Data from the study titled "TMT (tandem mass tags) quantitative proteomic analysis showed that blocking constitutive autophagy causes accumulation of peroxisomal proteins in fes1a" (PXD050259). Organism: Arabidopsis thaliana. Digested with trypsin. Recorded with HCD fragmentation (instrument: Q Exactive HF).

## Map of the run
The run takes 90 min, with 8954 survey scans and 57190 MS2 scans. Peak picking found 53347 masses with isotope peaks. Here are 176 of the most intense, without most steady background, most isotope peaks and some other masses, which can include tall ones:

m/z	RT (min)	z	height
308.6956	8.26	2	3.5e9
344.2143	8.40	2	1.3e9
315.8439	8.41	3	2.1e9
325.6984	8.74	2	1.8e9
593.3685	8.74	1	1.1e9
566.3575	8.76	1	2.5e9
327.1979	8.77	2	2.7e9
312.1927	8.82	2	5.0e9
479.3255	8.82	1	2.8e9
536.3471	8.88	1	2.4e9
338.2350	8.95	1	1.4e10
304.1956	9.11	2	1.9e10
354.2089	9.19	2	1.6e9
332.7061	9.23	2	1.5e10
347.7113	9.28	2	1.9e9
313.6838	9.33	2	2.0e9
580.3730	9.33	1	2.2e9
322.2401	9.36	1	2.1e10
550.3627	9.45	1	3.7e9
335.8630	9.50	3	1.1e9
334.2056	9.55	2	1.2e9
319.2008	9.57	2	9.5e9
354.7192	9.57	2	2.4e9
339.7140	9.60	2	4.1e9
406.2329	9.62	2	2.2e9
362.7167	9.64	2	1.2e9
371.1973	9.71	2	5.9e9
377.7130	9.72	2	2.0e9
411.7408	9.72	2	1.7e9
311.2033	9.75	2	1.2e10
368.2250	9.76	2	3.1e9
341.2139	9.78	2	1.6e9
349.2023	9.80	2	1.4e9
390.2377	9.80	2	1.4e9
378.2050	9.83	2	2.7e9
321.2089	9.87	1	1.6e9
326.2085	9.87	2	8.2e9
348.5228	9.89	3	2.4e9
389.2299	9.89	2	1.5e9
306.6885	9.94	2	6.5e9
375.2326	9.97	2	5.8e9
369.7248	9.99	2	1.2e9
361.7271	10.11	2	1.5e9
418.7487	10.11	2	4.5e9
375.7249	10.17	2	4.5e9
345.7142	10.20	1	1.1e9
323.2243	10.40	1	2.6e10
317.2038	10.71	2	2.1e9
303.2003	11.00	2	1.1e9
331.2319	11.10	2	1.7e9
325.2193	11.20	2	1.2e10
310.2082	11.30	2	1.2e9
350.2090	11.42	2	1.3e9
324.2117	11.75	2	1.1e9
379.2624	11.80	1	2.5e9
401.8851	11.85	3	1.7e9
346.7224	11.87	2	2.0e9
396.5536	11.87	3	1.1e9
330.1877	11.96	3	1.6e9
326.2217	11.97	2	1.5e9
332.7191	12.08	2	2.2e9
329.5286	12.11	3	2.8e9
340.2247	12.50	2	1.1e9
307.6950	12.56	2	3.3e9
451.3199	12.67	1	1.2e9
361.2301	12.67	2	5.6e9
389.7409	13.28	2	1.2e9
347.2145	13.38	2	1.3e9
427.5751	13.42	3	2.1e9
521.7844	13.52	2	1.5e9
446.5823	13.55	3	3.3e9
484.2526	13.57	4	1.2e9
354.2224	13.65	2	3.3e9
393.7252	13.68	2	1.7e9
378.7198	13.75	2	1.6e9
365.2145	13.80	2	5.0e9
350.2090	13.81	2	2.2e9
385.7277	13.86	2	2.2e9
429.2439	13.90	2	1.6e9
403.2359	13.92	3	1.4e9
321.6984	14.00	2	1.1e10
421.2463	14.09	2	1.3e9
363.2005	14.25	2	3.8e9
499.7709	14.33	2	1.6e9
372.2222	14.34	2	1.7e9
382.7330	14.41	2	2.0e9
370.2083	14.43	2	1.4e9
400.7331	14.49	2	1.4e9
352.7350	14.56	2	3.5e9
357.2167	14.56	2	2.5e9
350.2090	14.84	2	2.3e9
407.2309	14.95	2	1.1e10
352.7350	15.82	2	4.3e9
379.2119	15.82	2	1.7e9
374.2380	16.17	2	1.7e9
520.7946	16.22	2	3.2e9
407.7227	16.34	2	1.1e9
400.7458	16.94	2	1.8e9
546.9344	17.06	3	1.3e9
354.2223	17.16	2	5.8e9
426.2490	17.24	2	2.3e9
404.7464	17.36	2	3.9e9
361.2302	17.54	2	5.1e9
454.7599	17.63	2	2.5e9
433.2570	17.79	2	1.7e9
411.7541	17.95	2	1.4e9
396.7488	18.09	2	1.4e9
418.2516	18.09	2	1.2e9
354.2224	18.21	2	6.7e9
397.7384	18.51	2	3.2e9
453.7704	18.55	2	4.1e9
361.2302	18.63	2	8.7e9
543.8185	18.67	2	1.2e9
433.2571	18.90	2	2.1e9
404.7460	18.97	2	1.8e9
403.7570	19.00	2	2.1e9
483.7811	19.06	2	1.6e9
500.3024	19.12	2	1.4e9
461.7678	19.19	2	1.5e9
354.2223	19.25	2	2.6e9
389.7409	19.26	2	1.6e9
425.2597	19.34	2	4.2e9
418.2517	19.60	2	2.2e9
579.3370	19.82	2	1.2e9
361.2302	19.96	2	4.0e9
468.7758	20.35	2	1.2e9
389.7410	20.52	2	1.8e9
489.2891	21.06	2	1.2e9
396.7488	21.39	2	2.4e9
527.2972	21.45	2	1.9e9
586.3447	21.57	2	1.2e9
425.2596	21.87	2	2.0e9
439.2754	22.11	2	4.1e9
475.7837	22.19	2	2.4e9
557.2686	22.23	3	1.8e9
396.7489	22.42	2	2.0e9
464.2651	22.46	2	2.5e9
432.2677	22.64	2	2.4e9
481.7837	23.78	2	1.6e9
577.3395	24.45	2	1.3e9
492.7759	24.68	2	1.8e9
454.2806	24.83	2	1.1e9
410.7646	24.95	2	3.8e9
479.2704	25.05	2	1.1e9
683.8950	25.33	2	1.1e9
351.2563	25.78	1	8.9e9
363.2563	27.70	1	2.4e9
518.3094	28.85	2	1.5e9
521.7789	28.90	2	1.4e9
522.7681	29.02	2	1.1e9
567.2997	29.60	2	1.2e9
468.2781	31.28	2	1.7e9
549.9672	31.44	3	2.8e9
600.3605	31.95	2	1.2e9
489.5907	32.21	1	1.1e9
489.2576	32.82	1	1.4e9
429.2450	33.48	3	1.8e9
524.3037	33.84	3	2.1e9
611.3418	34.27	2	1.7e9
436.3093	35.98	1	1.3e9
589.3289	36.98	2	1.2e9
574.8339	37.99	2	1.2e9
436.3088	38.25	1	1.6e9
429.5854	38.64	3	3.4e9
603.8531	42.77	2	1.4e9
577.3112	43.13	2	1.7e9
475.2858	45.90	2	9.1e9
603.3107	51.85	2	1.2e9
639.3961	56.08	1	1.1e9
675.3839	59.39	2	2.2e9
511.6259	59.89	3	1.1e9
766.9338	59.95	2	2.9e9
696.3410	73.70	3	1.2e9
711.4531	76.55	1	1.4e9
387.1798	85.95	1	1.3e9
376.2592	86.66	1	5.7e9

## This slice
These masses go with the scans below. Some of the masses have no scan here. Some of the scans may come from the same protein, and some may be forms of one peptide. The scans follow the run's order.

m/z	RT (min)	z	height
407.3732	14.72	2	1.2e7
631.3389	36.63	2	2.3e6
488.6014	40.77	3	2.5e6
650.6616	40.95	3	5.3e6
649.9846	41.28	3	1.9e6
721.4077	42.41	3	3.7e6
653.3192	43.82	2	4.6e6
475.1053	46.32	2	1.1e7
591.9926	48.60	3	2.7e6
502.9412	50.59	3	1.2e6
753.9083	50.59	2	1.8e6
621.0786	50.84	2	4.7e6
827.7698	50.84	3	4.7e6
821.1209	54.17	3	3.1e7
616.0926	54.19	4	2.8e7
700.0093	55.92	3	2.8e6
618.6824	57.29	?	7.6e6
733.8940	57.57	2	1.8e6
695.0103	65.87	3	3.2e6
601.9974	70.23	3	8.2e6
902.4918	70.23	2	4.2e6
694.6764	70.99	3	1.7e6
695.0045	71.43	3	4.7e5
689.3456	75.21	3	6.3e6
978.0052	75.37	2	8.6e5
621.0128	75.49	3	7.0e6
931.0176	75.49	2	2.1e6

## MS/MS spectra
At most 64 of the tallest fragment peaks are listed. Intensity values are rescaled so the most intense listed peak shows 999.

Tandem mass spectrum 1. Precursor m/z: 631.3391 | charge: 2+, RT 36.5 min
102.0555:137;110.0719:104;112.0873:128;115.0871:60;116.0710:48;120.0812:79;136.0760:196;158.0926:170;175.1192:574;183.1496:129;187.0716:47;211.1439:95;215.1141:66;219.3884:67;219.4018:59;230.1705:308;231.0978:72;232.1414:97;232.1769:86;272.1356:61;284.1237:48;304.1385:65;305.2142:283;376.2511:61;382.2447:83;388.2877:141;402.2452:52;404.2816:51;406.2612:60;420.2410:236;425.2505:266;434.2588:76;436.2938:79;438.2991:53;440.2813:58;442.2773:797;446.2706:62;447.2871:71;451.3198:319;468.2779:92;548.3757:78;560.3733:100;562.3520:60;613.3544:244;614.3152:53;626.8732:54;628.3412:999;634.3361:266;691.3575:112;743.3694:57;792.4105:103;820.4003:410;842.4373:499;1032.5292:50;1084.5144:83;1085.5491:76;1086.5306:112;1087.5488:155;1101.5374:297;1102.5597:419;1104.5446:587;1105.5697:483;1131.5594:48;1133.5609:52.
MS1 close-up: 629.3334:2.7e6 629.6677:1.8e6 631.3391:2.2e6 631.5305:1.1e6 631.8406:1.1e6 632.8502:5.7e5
Fragment ions: 102.0555: imm(E); 112.0873: imm(R-NH3); 158.0926: y1-NH3; 175.1192: y1; 183.1496: int. PL-CO; 187.0716: int. GE; 211.1439: int. PL; 215.1141: y2-NH3; 232.1414: y2; 284.1237: int. GEP; 305.2142: cleaved tag; 420.2410: b1; 425.2505: y4-NH3; 442.2773: y4; 628.3412: y6; 634.3361: b3; 691.3575: b4; 743.3694: y7; 792.4105: a5; 820.4003: b5; 842.4373: y8; 1087.5488: b8
ID: [+304.2071]-DVDGEPLGR
Confidence: 99%

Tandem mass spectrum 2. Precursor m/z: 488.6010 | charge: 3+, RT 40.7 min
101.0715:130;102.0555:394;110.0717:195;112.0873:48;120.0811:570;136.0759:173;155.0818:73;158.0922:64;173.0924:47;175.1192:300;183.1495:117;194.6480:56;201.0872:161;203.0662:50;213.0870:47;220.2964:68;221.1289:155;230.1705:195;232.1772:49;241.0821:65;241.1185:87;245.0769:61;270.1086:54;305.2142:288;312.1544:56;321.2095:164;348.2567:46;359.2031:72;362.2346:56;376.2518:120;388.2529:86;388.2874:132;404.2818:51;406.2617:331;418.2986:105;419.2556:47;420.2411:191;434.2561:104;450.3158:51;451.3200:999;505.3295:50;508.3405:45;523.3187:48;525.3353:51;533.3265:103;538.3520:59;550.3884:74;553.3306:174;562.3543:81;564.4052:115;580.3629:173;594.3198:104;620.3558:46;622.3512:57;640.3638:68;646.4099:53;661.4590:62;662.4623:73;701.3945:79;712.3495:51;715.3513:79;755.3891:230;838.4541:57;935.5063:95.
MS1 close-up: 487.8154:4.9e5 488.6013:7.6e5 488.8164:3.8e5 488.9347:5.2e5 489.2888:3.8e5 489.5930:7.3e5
Fragment ions: 102.0555: imm(E); 120.0811: imm(F); 305.2142: cleaved tag; 406.2617: b1; 451.3200: y1; 525.3353: a2; 553.3306: b2; 562.3543: y2-H2O; 580.3629: y2; 622.3512: b3-H2O; 640.3638: b3; 755.3891: b4
ID: [+304.2071]-TFSDEEK[+304.2071]
Confidence: 98%

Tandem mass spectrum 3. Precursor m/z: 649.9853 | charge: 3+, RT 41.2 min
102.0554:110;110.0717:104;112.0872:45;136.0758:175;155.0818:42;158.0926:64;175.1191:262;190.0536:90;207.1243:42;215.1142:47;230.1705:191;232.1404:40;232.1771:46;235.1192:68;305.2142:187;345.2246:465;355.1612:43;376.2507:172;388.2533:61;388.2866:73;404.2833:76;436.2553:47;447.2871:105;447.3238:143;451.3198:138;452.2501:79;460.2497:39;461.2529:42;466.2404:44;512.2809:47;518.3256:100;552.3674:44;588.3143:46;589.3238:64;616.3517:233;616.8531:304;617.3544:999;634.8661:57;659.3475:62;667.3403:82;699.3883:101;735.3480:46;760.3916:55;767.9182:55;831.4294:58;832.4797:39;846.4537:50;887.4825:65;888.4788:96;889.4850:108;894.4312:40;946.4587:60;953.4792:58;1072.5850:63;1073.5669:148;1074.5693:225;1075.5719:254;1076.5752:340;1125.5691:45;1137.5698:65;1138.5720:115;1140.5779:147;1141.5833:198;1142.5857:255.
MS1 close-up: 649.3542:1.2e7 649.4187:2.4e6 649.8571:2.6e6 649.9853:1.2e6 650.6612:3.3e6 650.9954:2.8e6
Fragment ions: 102.0554: imm(E); 112.0872: imm(R-NH3); 136.0758: imm(Y); 158.0926: y1-NH3; 175.1191: y1; 215.1142: y2-NH3; 232.1404: y2; 305.2142: cleaved tag; 345.2246: y3; 452.2501: b1; 588.3143: y5; 659.3475: y6; 667.3403: b3; 760.3916: y7; 831.4294: y8; 946.4587: y9
ID: [+304.2071]-M[+15.9949]TNYTADATAENIGR
Confidence: 99%

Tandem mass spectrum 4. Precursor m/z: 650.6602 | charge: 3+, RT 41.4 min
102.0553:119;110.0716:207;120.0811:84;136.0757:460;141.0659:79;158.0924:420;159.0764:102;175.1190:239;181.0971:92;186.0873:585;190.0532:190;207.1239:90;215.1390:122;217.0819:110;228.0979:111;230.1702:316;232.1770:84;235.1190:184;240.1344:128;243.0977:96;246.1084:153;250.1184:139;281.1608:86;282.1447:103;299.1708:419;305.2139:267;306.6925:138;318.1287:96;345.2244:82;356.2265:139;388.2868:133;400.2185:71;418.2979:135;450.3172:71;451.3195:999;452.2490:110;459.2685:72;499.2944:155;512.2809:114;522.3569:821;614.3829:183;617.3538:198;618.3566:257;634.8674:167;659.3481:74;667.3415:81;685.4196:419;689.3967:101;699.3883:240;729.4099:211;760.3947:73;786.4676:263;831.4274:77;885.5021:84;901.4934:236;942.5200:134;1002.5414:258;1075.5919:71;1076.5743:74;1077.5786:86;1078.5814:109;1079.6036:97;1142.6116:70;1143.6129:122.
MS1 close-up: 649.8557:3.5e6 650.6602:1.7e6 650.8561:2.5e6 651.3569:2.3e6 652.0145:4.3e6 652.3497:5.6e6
Fragment ions: 102.0553: imm(E); 136.0757: imm(Y); 158.0924: y1-NH3; 175.1190: y1; 305.2139: cleaved tag; 345.2244: y3; 452.2490: b1; 459.2685: y4; 659.3481: y6; 667.3415: b3; 760.3947: y7; 831.4274: y8
ID: [+304.2071]-M[+15.9949]TNYTADATAENIGR with an M+2 precursor
Confidence: 75%

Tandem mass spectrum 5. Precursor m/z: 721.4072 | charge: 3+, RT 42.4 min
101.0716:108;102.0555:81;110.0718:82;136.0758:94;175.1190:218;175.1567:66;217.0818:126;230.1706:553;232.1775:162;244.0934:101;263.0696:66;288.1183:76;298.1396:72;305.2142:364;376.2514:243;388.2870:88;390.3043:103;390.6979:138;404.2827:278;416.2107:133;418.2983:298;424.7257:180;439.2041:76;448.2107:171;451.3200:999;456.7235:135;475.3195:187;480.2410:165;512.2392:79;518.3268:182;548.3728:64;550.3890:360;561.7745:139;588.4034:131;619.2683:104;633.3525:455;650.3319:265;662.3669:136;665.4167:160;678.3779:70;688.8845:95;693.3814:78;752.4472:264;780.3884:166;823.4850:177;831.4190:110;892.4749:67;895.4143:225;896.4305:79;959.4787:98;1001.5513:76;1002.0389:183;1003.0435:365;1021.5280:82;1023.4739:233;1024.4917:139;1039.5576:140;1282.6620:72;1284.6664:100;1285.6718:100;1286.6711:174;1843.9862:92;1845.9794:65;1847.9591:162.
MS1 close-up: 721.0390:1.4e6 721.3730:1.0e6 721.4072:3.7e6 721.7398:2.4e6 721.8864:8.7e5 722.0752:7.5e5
Fragment ions: 102.0555: imm(E); 305.2142: cleaved tag; 390.3043: a1; 418.2983: b1; 451.3200: y1; 662.3669: b3; 892.4749: b5
ID: [+304.2071]-LEDETEEEK[+304.2071]K[+304.2071]
Confidence: 40%
Probable second peptide in the scan: [+304.2071]-VNDM[+15.9949]DQVSEASDVK[+304.2071] [z=3] - 518.3268: b2; 550.3890: y2; 633.3525: b3; 665.4167: y3; 752.4472: y4; 780.3884: b4; 823.4850: y5; 895.4143: b5; 1023.4739: b6; 1039.5576: y7

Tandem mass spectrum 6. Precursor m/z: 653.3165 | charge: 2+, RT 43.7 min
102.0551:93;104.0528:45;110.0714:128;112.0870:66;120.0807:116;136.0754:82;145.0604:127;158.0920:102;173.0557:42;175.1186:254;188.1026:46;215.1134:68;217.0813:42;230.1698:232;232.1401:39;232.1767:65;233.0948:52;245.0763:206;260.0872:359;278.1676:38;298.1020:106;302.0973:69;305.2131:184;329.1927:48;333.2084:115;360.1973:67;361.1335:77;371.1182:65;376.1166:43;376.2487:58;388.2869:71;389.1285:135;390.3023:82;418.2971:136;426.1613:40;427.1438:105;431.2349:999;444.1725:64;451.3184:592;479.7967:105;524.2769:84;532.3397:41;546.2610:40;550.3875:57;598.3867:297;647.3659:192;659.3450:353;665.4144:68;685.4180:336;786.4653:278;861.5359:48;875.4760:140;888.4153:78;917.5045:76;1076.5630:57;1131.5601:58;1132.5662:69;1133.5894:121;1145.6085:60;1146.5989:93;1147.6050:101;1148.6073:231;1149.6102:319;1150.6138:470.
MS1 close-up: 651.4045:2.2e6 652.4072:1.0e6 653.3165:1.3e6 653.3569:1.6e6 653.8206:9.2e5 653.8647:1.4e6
Fragment ions: 102.0551: imm(E); 104.0528: imm(M); 120.0807: imm(F); 145.0604: b2; 260.0872: b3; 302.0973: int. GDE; 305.2131: cleaved tag; 361.1335: a4; 371.1182: b4-H2O; 376.1166: int. DEM; 389.1285: b4; 451.3184: y1; 598.3867: y2; 685.4180: y3; 786.4653: y4; 917.5045: y5
ID: SGDEMTSFK[+304.2071]
Confidence: 99%

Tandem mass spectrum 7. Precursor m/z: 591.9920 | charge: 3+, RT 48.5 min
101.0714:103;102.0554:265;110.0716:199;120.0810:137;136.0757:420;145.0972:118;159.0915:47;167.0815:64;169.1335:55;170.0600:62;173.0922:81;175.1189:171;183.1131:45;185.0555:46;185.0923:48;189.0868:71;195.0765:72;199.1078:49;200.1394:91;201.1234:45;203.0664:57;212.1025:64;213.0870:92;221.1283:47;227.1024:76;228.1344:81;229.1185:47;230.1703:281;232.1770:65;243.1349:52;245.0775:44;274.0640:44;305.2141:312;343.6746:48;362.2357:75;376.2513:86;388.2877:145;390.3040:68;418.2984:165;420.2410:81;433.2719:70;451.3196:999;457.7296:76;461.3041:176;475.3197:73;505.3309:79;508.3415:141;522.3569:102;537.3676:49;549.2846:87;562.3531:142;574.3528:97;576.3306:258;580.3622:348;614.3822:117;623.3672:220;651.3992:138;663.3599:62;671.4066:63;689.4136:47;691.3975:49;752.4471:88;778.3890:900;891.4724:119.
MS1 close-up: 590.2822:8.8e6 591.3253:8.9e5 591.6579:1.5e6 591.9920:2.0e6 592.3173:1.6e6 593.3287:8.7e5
Fragment ions: 102.0554: imm(E); 305.2141: cleaved tag; 362.2357: b1; 451.3196: y1; 461.3041: b2; 562.3531: y2-H2O; 576.3306: b3; 580.3622: y2; 651.3992: y3; 663.3599: b4; 752.4471: y4; 778.3890: b5; 891.4724: b6
ID: [+304.2071]-GVDSDLETAEK[+304.2071] with an M+2 precursor
Confidence: 99%

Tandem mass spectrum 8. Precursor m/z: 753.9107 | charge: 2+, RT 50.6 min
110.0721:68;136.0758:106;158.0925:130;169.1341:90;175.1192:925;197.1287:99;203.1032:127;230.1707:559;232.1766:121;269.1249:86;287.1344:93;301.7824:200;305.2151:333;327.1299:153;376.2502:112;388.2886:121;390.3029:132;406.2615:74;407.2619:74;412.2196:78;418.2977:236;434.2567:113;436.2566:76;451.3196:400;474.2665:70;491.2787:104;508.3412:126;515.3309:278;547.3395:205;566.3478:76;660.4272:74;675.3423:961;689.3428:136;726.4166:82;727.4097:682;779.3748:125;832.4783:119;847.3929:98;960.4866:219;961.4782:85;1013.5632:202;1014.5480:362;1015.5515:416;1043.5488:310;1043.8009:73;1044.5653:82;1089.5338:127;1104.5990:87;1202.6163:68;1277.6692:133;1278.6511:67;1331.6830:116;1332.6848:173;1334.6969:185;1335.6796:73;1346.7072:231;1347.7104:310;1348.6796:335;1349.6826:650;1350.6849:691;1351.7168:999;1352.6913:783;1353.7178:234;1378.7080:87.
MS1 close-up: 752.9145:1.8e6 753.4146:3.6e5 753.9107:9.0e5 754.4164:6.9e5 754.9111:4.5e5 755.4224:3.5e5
Fragment ions: 158.0925: y1-NH3; 175.1192: y1; 287.1344: y2-NH3; 305.2151: cleaved tag; 390.3029: a1; 418.2977: b1; 474.2665: y4; 547.3395: b2; 660.4272: b3; 675.3423: y6; 832.4783: b5; 847.3929: y8; 960.4866: y9; 1015.5515: b7-H2O; 1089.5338: y10; 1104.5990: b8; 1332.6848: b10
ID: [+304.2071]-IELGDSNAVER
Confidence: 99%

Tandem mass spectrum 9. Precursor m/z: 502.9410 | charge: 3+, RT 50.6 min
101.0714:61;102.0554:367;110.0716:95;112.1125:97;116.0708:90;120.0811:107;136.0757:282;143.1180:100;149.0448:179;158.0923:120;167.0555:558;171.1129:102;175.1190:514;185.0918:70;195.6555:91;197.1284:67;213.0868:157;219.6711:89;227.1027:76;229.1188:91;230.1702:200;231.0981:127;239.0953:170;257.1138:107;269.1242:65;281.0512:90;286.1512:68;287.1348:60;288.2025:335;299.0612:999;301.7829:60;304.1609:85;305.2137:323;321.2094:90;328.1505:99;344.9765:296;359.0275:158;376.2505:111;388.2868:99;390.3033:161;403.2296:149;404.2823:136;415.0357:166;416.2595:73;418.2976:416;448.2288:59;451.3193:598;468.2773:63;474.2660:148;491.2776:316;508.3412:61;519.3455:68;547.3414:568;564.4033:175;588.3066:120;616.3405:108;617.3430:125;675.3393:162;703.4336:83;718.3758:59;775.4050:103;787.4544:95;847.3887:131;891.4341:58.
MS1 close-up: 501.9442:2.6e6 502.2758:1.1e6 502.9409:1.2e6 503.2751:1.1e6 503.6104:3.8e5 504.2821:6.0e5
The same neutral mass as scan 8, at another charge and at about the same time. Recurring here: scan 8's b1, b2, y1, y4, y6 and y8.
Fragment ions: 102.0554: imm(E); 158.0923: y1-NH3; 175.1190: y1; 286.1512: y2-H2O; 287.1348: y2-NH3; 304.1609: y2; 305.2137: cleaved tag; 390.3033: a1; 403.2296: y3; 418.2976: b1; 474.2660: y4; 519.3455: a2; 547.3414: b2; 588.3066: y5; 675.3393: y6; 847.3887: y8
ID: [+304.2071]-IELGDSNAVER
Confidence: 99%

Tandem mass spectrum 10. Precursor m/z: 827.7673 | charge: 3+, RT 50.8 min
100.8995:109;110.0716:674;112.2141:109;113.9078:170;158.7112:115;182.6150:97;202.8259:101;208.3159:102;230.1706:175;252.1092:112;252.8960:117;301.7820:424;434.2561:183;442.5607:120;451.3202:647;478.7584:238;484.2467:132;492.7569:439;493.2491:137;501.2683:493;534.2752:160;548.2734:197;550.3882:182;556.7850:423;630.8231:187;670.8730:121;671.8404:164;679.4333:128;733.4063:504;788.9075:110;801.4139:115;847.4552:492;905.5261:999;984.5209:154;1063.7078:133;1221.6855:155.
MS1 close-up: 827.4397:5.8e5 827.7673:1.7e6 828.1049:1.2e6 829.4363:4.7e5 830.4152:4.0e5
Fragment ions: 110.0716: imm(H); 252.1092: int. NH; 434.2561: b1; 451.3202: y1; 484.2467: b6-NH3(2+); 492.7569: b6(2+); 548.2734: b7-NH3(2+); 550.3882: y2; 556.7850: b7(2+); 671.8404: b9-H2O(2+); 679.4333: y3; 733.4063: b4; 847.4552: b5; 905.5261: y5; 984.5209: b6; 1221.6855: y8
ID: [+304.2071]-EALDNHQFTNTPEEVK[+304.2071] with an M+1 precursor
Confidence: 85%
Also possible: [+304.2071]-EALDNHQFTN[+0.9840]TPEEVK[+304.2071] (10%)
Either deamidation, or the instrument picked a heavier isotope.

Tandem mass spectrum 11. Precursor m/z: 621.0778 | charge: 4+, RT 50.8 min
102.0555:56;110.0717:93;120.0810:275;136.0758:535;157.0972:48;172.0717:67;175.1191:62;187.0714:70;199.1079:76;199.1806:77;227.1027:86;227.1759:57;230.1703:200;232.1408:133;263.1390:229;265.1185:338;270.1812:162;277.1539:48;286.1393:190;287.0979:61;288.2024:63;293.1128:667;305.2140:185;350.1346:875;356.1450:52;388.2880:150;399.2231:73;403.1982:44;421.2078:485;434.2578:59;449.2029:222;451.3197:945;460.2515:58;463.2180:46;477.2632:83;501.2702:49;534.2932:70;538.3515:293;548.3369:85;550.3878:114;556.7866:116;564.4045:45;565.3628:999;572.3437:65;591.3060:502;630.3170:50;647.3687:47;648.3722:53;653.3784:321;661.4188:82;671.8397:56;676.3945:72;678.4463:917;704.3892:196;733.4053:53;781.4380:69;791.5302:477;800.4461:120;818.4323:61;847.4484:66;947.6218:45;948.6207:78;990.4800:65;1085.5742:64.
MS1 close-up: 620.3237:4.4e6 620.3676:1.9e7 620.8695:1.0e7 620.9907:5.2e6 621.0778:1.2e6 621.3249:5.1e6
Fragment ions: 102.0555: imm(E); 110.0717: imm(H); 120.0810: imm(F); 305.2140: cleaved tag; 434.2578: b1; 451.3197: y1; 550.3878: y2; 556.7866: b7(2+); 630.3170: b8(2+); 661.4188: y3-H2O; 671.8397: b9-H2O(2+); 733.4053: b4; 847.4484: b5
ID: [+304.2071]-EALDNHQFTNTPEEVK[+304.2071] with an M+1 precursor
Confidence: 75%
Also possible: [+304.2071]-EALDNHQFTN[+0.9840]TPEEVK[+304.2071] (5%)
Either deamidation, or the instrument picked a heavier isotope.

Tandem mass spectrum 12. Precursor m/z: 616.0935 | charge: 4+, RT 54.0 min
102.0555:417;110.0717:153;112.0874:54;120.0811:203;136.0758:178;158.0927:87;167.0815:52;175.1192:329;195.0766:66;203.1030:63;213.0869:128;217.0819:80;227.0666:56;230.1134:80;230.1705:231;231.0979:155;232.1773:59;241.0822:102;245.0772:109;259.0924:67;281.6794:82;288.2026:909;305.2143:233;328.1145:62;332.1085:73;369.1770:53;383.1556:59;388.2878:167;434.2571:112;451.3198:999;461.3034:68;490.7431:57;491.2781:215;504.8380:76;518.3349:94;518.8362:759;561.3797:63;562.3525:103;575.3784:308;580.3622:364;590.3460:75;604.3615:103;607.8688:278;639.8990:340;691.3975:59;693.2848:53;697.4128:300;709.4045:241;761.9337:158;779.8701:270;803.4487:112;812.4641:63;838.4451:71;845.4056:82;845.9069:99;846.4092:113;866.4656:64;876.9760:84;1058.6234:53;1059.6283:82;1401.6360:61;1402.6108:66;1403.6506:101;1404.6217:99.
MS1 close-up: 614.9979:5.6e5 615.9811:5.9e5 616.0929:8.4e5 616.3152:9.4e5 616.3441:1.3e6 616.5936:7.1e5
Fragment ions: 102.0555: imm(E); 203.1030: int. ET-CO; 213.0869: int. ET-H2O; 217.0819: int. ED-CO; 227.0666: int. ED-H2O; 231.0979: int. ET; 241.0822: int. EE-H2O; 245.0772: int. ED; 259.0924: int. EE; 281.6794: y2-H2O(2+); 305.2143: cleaved tag; 434.2571: b1; 451.3198: y1; 491.2781: b2; 518.8362: b4(2+); 562.3525: y2-H2O; 575.3784: b5(2+); 580.3622: y2; 604.3615: b3; 639.8990: b6(2+); 691.3975: y3-H2O; 697.4128: b7(2+); 709.4045: y3; 761.9337: b8(2+); 803.4487: b9-H2O(2+); 812.4641: b9(2+); 838.4451: y4; 876.9760: b10(2+)
ID: [+304.2071]-EGLK[+304.2071]LEDETEEEK[+304.2071]
Confidence: 99%

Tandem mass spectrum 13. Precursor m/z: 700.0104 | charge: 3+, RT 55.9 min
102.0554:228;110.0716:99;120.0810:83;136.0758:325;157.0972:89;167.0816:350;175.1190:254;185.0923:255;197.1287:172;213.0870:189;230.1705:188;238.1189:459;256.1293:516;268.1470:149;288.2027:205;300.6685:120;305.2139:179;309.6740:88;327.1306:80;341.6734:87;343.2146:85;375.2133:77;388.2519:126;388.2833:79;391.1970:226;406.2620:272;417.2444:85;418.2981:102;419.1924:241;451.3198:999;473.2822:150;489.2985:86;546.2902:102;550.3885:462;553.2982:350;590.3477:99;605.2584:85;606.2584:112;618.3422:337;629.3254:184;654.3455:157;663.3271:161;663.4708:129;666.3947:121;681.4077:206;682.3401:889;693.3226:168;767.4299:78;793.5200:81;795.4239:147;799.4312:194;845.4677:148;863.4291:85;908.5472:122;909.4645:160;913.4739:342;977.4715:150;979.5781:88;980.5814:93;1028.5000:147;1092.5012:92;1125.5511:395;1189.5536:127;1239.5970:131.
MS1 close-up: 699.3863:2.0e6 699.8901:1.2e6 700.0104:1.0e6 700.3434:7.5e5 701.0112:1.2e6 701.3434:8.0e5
Fragment ions: 102.0554: imm(E); 175.1190: y1; 288.2027: y2; 305.2139: cleaved tag; 327.1306: int. NPD; 406.2620: b1; 417.2444: y3; 489.2985: b2-CH4SO; 546.2902: y4; 553.2982: b2; 618.3422: b3-CH4SO; 629.3254: y5-CH4SO; 654.3455: a3; 682.3401: b3; 693.3226: y5; 767.4299: a4; 795.4239: b4; 799.4312: y7-CH4SO; 845.4677: b5-CH4SO; 863.4291: y7; 909.4645: b5; 913.4739: y8-CH4SO; 977.4715: y8; 1028.5000: y9-CH4SO; 1092.5012: y9; 1125.5511: y10-CH4SO; 1189.5536: y10; 1239.5970: y11-CH4SO
ID: [+304.2071]-TM[+15.9949]EINPDNGIM[+15.9949]EELR
Confidence: 99%

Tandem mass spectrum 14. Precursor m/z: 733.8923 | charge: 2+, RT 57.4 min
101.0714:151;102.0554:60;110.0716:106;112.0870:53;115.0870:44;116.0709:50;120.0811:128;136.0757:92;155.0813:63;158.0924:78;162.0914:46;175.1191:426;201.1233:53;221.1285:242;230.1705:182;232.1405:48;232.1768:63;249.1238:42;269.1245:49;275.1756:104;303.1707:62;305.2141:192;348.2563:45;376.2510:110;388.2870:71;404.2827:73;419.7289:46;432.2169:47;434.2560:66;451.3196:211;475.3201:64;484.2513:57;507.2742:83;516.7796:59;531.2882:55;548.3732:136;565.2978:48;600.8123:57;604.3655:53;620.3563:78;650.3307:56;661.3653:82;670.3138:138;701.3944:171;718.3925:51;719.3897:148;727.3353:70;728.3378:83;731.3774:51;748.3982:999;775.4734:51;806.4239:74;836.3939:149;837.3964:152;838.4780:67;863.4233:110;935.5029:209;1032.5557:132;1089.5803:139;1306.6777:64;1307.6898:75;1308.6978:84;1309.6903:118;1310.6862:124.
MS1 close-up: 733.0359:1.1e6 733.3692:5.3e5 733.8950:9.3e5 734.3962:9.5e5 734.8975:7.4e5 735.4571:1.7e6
Fragment ions: 102.0554: imm(E); 112.0870: imm(R-NH3); 120.0811: imm(F); 158.0924: y1-NH3; 175.1191: y1; 305.2141: cleaved tag; 348.2563: a1; 376.2510: b1; 432.2169: y7(2+); 475.3201: b2; 604.3655: b3; 661.3653: y5; 719.3897: b4; 731.3774: y6-NH3; 748.3982: y6; 806.4239: b5; 863.4233: y7
ID: [+304.2071]-AVEN[+0.9840]SPFLER
Confidence: 99%

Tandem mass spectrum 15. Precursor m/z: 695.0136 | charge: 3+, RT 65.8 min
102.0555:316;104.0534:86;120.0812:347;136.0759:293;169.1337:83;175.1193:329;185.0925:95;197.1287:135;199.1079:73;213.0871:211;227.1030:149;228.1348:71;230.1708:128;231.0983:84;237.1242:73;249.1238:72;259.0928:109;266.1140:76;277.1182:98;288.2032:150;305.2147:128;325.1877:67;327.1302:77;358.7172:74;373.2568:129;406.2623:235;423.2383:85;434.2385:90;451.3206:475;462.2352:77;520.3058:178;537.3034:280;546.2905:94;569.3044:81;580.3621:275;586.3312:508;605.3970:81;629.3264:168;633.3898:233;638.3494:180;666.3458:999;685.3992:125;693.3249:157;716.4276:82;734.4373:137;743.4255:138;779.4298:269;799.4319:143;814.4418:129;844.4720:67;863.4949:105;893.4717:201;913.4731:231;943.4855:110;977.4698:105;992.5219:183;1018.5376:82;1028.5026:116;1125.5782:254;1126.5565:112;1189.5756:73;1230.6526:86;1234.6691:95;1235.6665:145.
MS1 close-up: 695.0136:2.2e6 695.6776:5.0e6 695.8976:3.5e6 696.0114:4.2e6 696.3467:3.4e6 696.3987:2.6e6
Fragment ions: 102.0555: imm(E); 104.0534: imm(M); 175.1193: y1; 288.2032: y2; 305.2147: cleaved tag; 325.1877: int. INP; 327.1302: int. NPD; 406.2623: b1; 537.3034: b2; 546.2905: y4; 629.3264: y5-CH4SO; 638.3494: a3; 666.3458: b3; 693.3249: y5; 779.4298: b4; 799.4319: y7-CH4SO; 893.4717: b5; 913.4731: y8-CH4SO; 977.4698: y8; 1028.5026: y9-CH4SO
ID: [+304.2071]-TMEINPDNGIM[+15.9949]EELR with an M+1 precursor
Confidence: 99%

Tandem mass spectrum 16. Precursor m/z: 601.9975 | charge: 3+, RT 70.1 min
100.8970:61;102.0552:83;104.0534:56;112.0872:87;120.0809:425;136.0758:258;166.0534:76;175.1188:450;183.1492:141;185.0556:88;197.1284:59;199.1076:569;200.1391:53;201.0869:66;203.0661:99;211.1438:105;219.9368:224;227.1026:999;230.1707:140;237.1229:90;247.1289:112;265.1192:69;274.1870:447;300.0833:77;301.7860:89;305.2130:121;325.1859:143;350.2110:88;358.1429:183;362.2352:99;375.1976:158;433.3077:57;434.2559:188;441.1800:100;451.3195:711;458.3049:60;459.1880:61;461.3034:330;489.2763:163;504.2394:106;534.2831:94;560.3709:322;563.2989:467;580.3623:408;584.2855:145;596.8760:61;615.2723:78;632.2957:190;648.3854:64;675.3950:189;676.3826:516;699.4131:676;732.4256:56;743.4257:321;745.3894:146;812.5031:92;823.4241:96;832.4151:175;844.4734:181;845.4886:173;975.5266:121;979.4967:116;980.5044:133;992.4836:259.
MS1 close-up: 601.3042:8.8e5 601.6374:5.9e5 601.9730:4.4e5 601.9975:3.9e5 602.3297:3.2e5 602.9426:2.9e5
Fragment ions: 112.0872: imm(R-NH3); 175.1188: y1; 305.2130: cleaved tag; 325.1859: int. PLN; 350.2110: y6(2+); 362.2352: b1; 433.3077: a2; 461.3034: b2; 489.2763: y4; 560.3709: b3; 675.3950: b4; 699.4131: y6; 812.5031: y7; 992.4836: b7
ID: [+304.2071]-GVVDSDDLPLNISR
Confidence: 99%

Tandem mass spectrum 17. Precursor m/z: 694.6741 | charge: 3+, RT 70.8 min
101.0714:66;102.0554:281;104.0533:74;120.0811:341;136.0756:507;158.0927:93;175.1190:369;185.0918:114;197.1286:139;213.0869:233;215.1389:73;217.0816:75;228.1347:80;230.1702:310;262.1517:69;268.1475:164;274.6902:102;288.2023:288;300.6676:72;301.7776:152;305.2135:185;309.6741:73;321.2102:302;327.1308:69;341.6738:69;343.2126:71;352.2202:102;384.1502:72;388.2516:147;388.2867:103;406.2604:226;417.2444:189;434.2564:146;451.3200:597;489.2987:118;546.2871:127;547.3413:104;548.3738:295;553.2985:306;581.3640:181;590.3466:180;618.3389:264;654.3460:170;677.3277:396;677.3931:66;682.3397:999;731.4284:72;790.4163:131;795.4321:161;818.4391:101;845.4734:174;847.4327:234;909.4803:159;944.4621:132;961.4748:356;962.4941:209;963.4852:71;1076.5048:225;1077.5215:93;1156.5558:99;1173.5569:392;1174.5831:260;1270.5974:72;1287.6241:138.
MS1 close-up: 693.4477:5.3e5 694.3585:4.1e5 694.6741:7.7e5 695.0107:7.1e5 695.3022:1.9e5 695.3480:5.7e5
Relative to scan 13, the neutral mass is about 16.01 Da lighter. Recurring here: that scan's b1, b2, b3, b4, y1, y2, y3 and y4. Moved by the same mass: scan 13's y5 to 677.3277, y7 to 847.4327, y8 to 961.4748, y9 to 1076.5048, y10 to 1173.5569.
Fragment ions: 102.0554: imm(E); 104.0533: imm(M); 158.0927: y1-NH3; 175.1190: y1; 185.0918: int. PD-CO; 213.0869: int. PD; 228.1347: int. IN; 288.2023: y2; 305.2135: cleaved tag; 327.1308: int. NPD; 384.1502: int. PDNG; 406.2604: b1; 417.2444: y3; 489.2987: b2-CH4SO; 546.2871: y4; 553.2985: b2; 618.3389: b3-CH4SO; 654.3460: a3; 677.3277: y5; 682.3397: b3; 731.4284: b4-CH4SO; 790.4163: y6; 795.4321: b4; 845.4734: b5-CH4SO; 847.4327: y7; 944.4621: y8-NH3; 961.4748: y8; 1076.5048: y9; 1173.5569: y10
ID: [+304.2071]-TM[+15.9949]EINPDNGIMEELR
Confidence: 99%

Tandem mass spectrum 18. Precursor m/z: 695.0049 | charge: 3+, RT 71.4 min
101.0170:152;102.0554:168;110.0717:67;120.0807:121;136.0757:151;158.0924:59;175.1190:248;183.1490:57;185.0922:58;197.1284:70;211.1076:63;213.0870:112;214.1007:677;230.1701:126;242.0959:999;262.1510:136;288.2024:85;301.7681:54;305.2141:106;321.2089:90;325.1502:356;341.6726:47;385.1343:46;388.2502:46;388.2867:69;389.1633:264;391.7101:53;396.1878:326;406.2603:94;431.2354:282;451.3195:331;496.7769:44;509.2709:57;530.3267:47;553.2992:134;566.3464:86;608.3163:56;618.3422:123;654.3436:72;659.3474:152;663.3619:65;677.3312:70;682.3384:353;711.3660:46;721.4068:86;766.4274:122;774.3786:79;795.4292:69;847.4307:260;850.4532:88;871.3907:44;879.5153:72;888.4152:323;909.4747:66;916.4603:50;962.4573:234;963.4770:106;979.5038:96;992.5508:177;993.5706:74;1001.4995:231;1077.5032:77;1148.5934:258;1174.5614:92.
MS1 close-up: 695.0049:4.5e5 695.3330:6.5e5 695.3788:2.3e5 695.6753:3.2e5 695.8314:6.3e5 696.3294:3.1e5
Against scan 17, the neutral mass is about 0.99 Da heavier. Recurring here: scan 17's b1, b2, b3, b4, y1, y2, y5 and y7. Shifted by that mass: scan 17's y8 to 962.4573, y9 to 1077.5032, y10 to 1174.5614.
Fragment ions: 102.0554: imm(E); 158.0924: y1-NH3; 175.1190: y1; 288.2024: y2; 305.2141: cleaved tag; 385.1343: int. PDN[+0.9840]G; 406.2603: b1; 553.2992: b2; 618.3422: b3-CH4SO; 654.3436: a3; 677.3312: y5; 682.3384: b3; 795.4292: b4; 847.4307: y7; 909.4747: b5; 962.4573: y8; 1077.5032: y9; 1174.5614: y10
ID: [+304.2071]-TM[+15.9949]EINPDN[+0.9840]GIMEELR
Confidence: 99%

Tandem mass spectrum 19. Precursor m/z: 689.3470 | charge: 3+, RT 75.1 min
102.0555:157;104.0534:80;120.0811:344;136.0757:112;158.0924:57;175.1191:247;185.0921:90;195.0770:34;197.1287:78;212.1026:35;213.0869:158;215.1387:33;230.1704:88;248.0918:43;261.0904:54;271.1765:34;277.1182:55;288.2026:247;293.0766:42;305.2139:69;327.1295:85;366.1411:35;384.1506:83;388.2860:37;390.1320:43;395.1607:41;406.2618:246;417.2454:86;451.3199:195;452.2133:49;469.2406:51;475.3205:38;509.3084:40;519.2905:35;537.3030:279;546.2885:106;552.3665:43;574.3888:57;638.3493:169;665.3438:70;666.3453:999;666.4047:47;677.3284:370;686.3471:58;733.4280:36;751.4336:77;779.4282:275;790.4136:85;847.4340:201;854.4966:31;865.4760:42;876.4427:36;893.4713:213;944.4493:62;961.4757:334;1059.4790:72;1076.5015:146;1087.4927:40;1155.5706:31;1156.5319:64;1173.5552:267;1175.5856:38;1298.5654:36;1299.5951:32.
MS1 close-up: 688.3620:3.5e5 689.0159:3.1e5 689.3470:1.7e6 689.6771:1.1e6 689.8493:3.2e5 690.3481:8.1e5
Compared with scan 17, the neutral mass is about 15.98 Da lighter. The peaks in common include scan 17's y3, y4, y5, y6, y7, y8, y9 and y10. Shifted by that mass: scan 17's b3 to 666.3453.
Fragment ions: 102.0555: imm(E); 104.0534: imm(M); 158.0924: y1-NH3; 175.1191: y1; 185.0921: int. PD-CO; 212.1026: int. NP; 213.0869: int. PD; 261.0904: int. ME; 271.1765: y2-NH3; 288.2026: y2; 305.2139: cleaved tag; 327.1295: int. NPD; 384.1506: int. PDNG; 390.1320: int. MEE; 406.2618: b1; 417.2454: y3; 509.3084: a2; 519.2905: b2-H2O; 537.3030: b2; 546.2885: y4; 638.3493: a3; 666.3453: b3; 677.3284: y5; 751.4336: a4; 779.4282: b4; 790.4136: y6; 847.4340: y7; 865.4760: a5; 876.4427: b5-NH3; 893.4713: b5; 944.4493: y8-NH3; 961.4757: y8; 1059.4790: y9-NH3; 1076.5015: y9; 1156.5319: y10-NH3; 1173.5552: y10
ID: [+304.2071]-TMEINPDNGIMEELR
Confidence: 99%

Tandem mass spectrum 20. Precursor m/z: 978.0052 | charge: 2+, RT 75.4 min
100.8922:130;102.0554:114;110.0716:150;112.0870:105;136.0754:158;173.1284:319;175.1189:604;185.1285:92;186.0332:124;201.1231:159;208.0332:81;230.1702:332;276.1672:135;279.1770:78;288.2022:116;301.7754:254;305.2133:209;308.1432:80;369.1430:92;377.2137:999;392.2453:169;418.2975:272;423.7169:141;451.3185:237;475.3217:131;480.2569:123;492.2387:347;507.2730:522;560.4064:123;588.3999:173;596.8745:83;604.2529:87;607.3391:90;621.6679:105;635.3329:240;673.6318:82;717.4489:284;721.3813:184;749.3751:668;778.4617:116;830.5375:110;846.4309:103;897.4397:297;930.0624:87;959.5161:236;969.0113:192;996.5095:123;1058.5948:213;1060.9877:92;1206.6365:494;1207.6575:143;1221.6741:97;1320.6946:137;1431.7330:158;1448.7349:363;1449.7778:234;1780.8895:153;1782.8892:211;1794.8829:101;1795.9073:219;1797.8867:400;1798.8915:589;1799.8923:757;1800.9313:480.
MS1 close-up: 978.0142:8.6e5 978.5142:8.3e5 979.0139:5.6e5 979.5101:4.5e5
Fragment ions: 102.0554: imm(E); 112.0870: imm(R-NH3); 136.0754: imm(Y); 175.1189: y1; 276.1672: y2; 305.2133: cleaved tag; 377.2137: y3; 392.2453: b1; 492.2387: y4; 507.2730: b2; 604.2529: y5-NH3; 607.3391: a3; 635.3329: b3; 721.3813: a4; 749.3751: b4; 846.4309: b5; 897.4397: y7; 959.5161: b6; 969.0113: precursor-H2O(2+); 996.5095: y8; 1058.5948: b7; 1206.6365: y10; 1320.6946: y11; 1431.7330: y12-NH3; 1448.7349: y12; 1780.8895: b13
ID: [+304.2071]-SDQNPIVYIEDTTR
Confidence: 99%

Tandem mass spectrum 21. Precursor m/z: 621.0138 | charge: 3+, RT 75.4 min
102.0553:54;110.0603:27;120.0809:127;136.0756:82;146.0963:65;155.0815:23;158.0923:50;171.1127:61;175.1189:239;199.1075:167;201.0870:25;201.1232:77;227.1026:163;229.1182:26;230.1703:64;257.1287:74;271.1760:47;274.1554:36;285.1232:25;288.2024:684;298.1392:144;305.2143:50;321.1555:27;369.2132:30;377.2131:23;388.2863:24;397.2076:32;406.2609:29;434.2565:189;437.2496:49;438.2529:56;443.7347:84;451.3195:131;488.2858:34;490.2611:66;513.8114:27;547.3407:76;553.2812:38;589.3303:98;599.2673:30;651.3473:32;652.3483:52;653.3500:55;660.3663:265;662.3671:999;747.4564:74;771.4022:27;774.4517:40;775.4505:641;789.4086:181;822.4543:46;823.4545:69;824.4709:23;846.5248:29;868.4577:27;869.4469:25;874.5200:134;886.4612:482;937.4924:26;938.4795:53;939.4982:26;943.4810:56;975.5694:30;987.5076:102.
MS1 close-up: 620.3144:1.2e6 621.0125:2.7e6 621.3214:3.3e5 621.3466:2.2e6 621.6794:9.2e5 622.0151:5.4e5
Fragment ions: 102.0553: imm(E); 158.0923: y1-NH3; 171.1127: int. AV; 175.1189: y1; 199.1075: int. TP; 201.0870: int. EA; 201.1232: int. VT; 227.1026: int. PE; 229.1182: int. ID; 271.1760: y2-NH3; 288.2024: y2; 298.1392: int. PEA; 305.2143: cleaved tag; 397.2076: int. PEAV; 406.2609: a1; 434.2565: b1; 443.7347: y8(2+); 490.2611: y4; 547.3407: b2; 589.3303: y5; 599.2673: int. PEAVSD; 660.3663: y6; 662.3671: b3; 747.4564: a4; 771.4022: y7-H2O; 775.4505: b4; 789.4086: y7; 846.5248: a5; 868.4577: y8-H2O; 874.5200: b5; 886.4612: y8; 975.5694: b6; 987.5076: y9
ID: [+304.2071]-EIDLVTPEAVSDLR
Confidence: 99%

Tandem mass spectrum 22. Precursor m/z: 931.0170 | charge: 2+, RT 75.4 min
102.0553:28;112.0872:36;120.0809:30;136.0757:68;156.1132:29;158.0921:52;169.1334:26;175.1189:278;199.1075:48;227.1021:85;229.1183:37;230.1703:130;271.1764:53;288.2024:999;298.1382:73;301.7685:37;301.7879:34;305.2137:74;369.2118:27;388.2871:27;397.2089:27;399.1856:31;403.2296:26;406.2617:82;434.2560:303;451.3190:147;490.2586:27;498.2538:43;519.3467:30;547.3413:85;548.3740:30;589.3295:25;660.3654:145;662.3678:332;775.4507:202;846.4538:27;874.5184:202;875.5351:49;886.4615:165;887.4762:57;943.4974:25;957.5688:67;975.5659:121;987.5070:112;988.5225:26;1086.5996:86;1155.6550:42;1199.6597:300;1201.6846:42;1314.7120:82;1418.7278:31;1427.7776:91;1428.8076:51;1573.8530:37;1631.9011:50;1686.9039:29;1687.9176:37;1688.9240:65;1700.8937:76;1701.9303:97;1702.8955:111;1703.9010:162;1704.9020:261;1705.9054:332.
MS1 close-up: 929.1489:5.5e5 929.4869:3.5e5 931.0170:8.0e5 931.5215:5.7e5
The same neutral mass as scan 21, at another charge and at about the same time. The peaks in common include that scan's b6, y1, y2, y4, y5, y6, y8 and y9.
Fragment ions: 102.0553: imm(E); 112.0872: imm(R-NH3); 158.0921: y1-NH3; 175.1189: y1; 199.1075: int. TP; 227.1021: int. PE; 229.1183: int. ID; 271.1764: y2-NH3; 288.2024: y2; 298.1382: int. PEA; 305.2137: cleaved tag; 397.2089: int. PEAV; 399.1856: int. TPEA; 403.2296: y3; 406.2617: a1; 434.2560: b1; 490.2586: y4; 519.3467: a2; 547.3413: b2; 589.3295: y5; 660.3654: y6; 662.3678: b3; 775.4507: b4; 874.5184: b5; 886.4615: y8; 975.5659: b6; 987.5070: y9; 1199.6597: y11; 1427.7776: y13; 1686.9039: b13; 1687.9176: b13+i; 1688.9240: b13+2i
ID: [+304.2071]-EIDLVTPEAVSDLR
Confidence: 99%

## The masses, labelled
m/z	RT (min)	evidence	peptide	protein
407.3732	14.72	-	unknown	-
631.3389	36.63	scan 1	[+304.2071]-DVDGEPLGR	HSP90-1
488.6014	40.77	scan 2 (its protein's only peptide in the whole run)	[+304.2071]-TFSDEEK[+304.2071]	PATL3 (or a close relative) (rests on one peptide)
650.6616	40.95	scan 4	[+304.2071]-M[+15.9949]TNYTADATAENIGR with an M+2 precursor (uncertain)	NFD3, if the peptide is right
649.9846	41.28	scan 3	[+304.2071]-M[+15.9949]TNYTADATAENIGR	NFD3
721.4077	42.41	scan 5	[+304.2071]-LEDETEEEK[+304.2071]K[+304.2071] (only a guess)	HSP90-1, if the peptide is right
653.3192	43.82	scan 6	SGDEMTSFK[+304.2071]	HSP90-1
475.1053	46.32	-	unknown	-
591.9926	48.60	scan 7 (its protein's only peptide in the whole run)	[+304.2071]-GVDSDLETAEK[+304.2071] with an M+2 precursor	Exocyst subunit Exo70 family protein (A0A7G2E4G3) (rests on one peptide)
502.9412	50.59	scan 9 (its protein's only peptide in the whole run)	[+304.2071]-IELGDSNAVER	RLT2 (rests on one peptide)
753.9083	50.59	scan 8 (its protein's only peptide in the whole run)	[+304.2071]-IELGDSNAVER	RLT2 (rests on one peptide)
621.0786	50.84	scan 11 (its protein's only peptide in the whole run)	[+304.2071]-EALDNHQFTNTPEEVK[+304.2071] with an M+1 precursor (uncertain)	PATL3 (rests on one peptide)
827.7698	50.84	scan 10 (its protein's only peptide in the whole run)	[+304.2071]-EALDNHQFTNTPEEVK[+304.2071] with an M+1 precursor	PATL3 (rests on one peptide)
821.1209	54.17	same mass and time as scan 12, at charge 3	[+304.2071]-EGLK[+304.2071]LEDETEEEK[+304.2071]	HSP90-1
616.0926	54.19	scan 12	[+304.2071]-EGLK[+304.2071]LEDETEEEK[+304.2071]	HSP90-1
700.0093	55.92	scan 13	[+304.2071]-TM[+15.9949]EINPDNGIM[+15.9949]EELR	HSP90-1
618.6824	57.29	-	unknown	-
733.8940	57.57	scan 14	[+304.2071]-AVEN[+0.9840]SPFLER	HSP90-1
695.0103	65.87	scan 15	[+304.2071]-TMEINPDNGIM[+15.9949]EELR with an M+1 precursor	HSP90-1
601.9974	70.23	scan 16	[+304.2071]-GVVDSDDLPLNISR	HSP90-1
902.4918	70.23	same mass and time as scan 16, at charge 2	[+304.2071]-GVVDSDDLPLNISR	HSP90-1
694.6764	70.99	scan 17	[+304.2071]-TM[+15.9949]EINPDNGIMEELR	HSP90-1
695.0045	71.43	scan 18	[+304.2071]-TM[+15.9949]EINPDN[+0.9840]GIMEELR	HSP90-1
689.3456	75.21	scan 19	[+304.2071]-TMEINPDNGIMEELR	HSP90-1
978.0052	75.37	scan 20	[+304.2071]-SDQNPIVYIEDTTR	NFD3
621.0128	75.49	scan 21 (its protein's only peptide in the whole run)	[+304.2071]-EIDLVTPEAVSDLR	Exocyst subunit Exo70 family protein (A0A7G2E4G3) (rests on one peptide)
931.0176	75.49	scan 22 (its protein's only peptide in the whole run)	[+304.2071]-EIDLVTPEAVSDLR	Exocyst subunit Exo70 family protein (A0A7G2E4G3) (rests on one peptide)

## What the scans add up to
- Scans 1, 6, 12, 13, 14, 15, 16, 17, 18 and 19: 6 peptides of Heat shock protein 90-1 (HSP90-1, P27323). These scans cover residues 162-170, 359-372, 442-450, 473-482, 519-531 and 606-620 of its 700 residues. Scan 5 may belong here too.
- Scans 2, 10 and 11: 2 peptides of Patellin-3 (PATL3, Q56Z59). These scans cover residues 136-151 and 242-248 of its 490 residues. 1 of the peptides could also come from a close relative.
- Scans 3 and 20: 2 peptides of Small ribosomal subunit protein uS11m (NFD3, Q8VZT8). These scans cover residues 234-248 and 287-300 of its 314 residues. Scan 4 may belong here too.
- Scans 7, 21 and 22: 2 peptides of Exocyst subunit Exo70 family protein (AT9943_LOCUS3864, A0A7G2E4G3). These scans cover residues 27-37 and 188-201 of its 641 residues.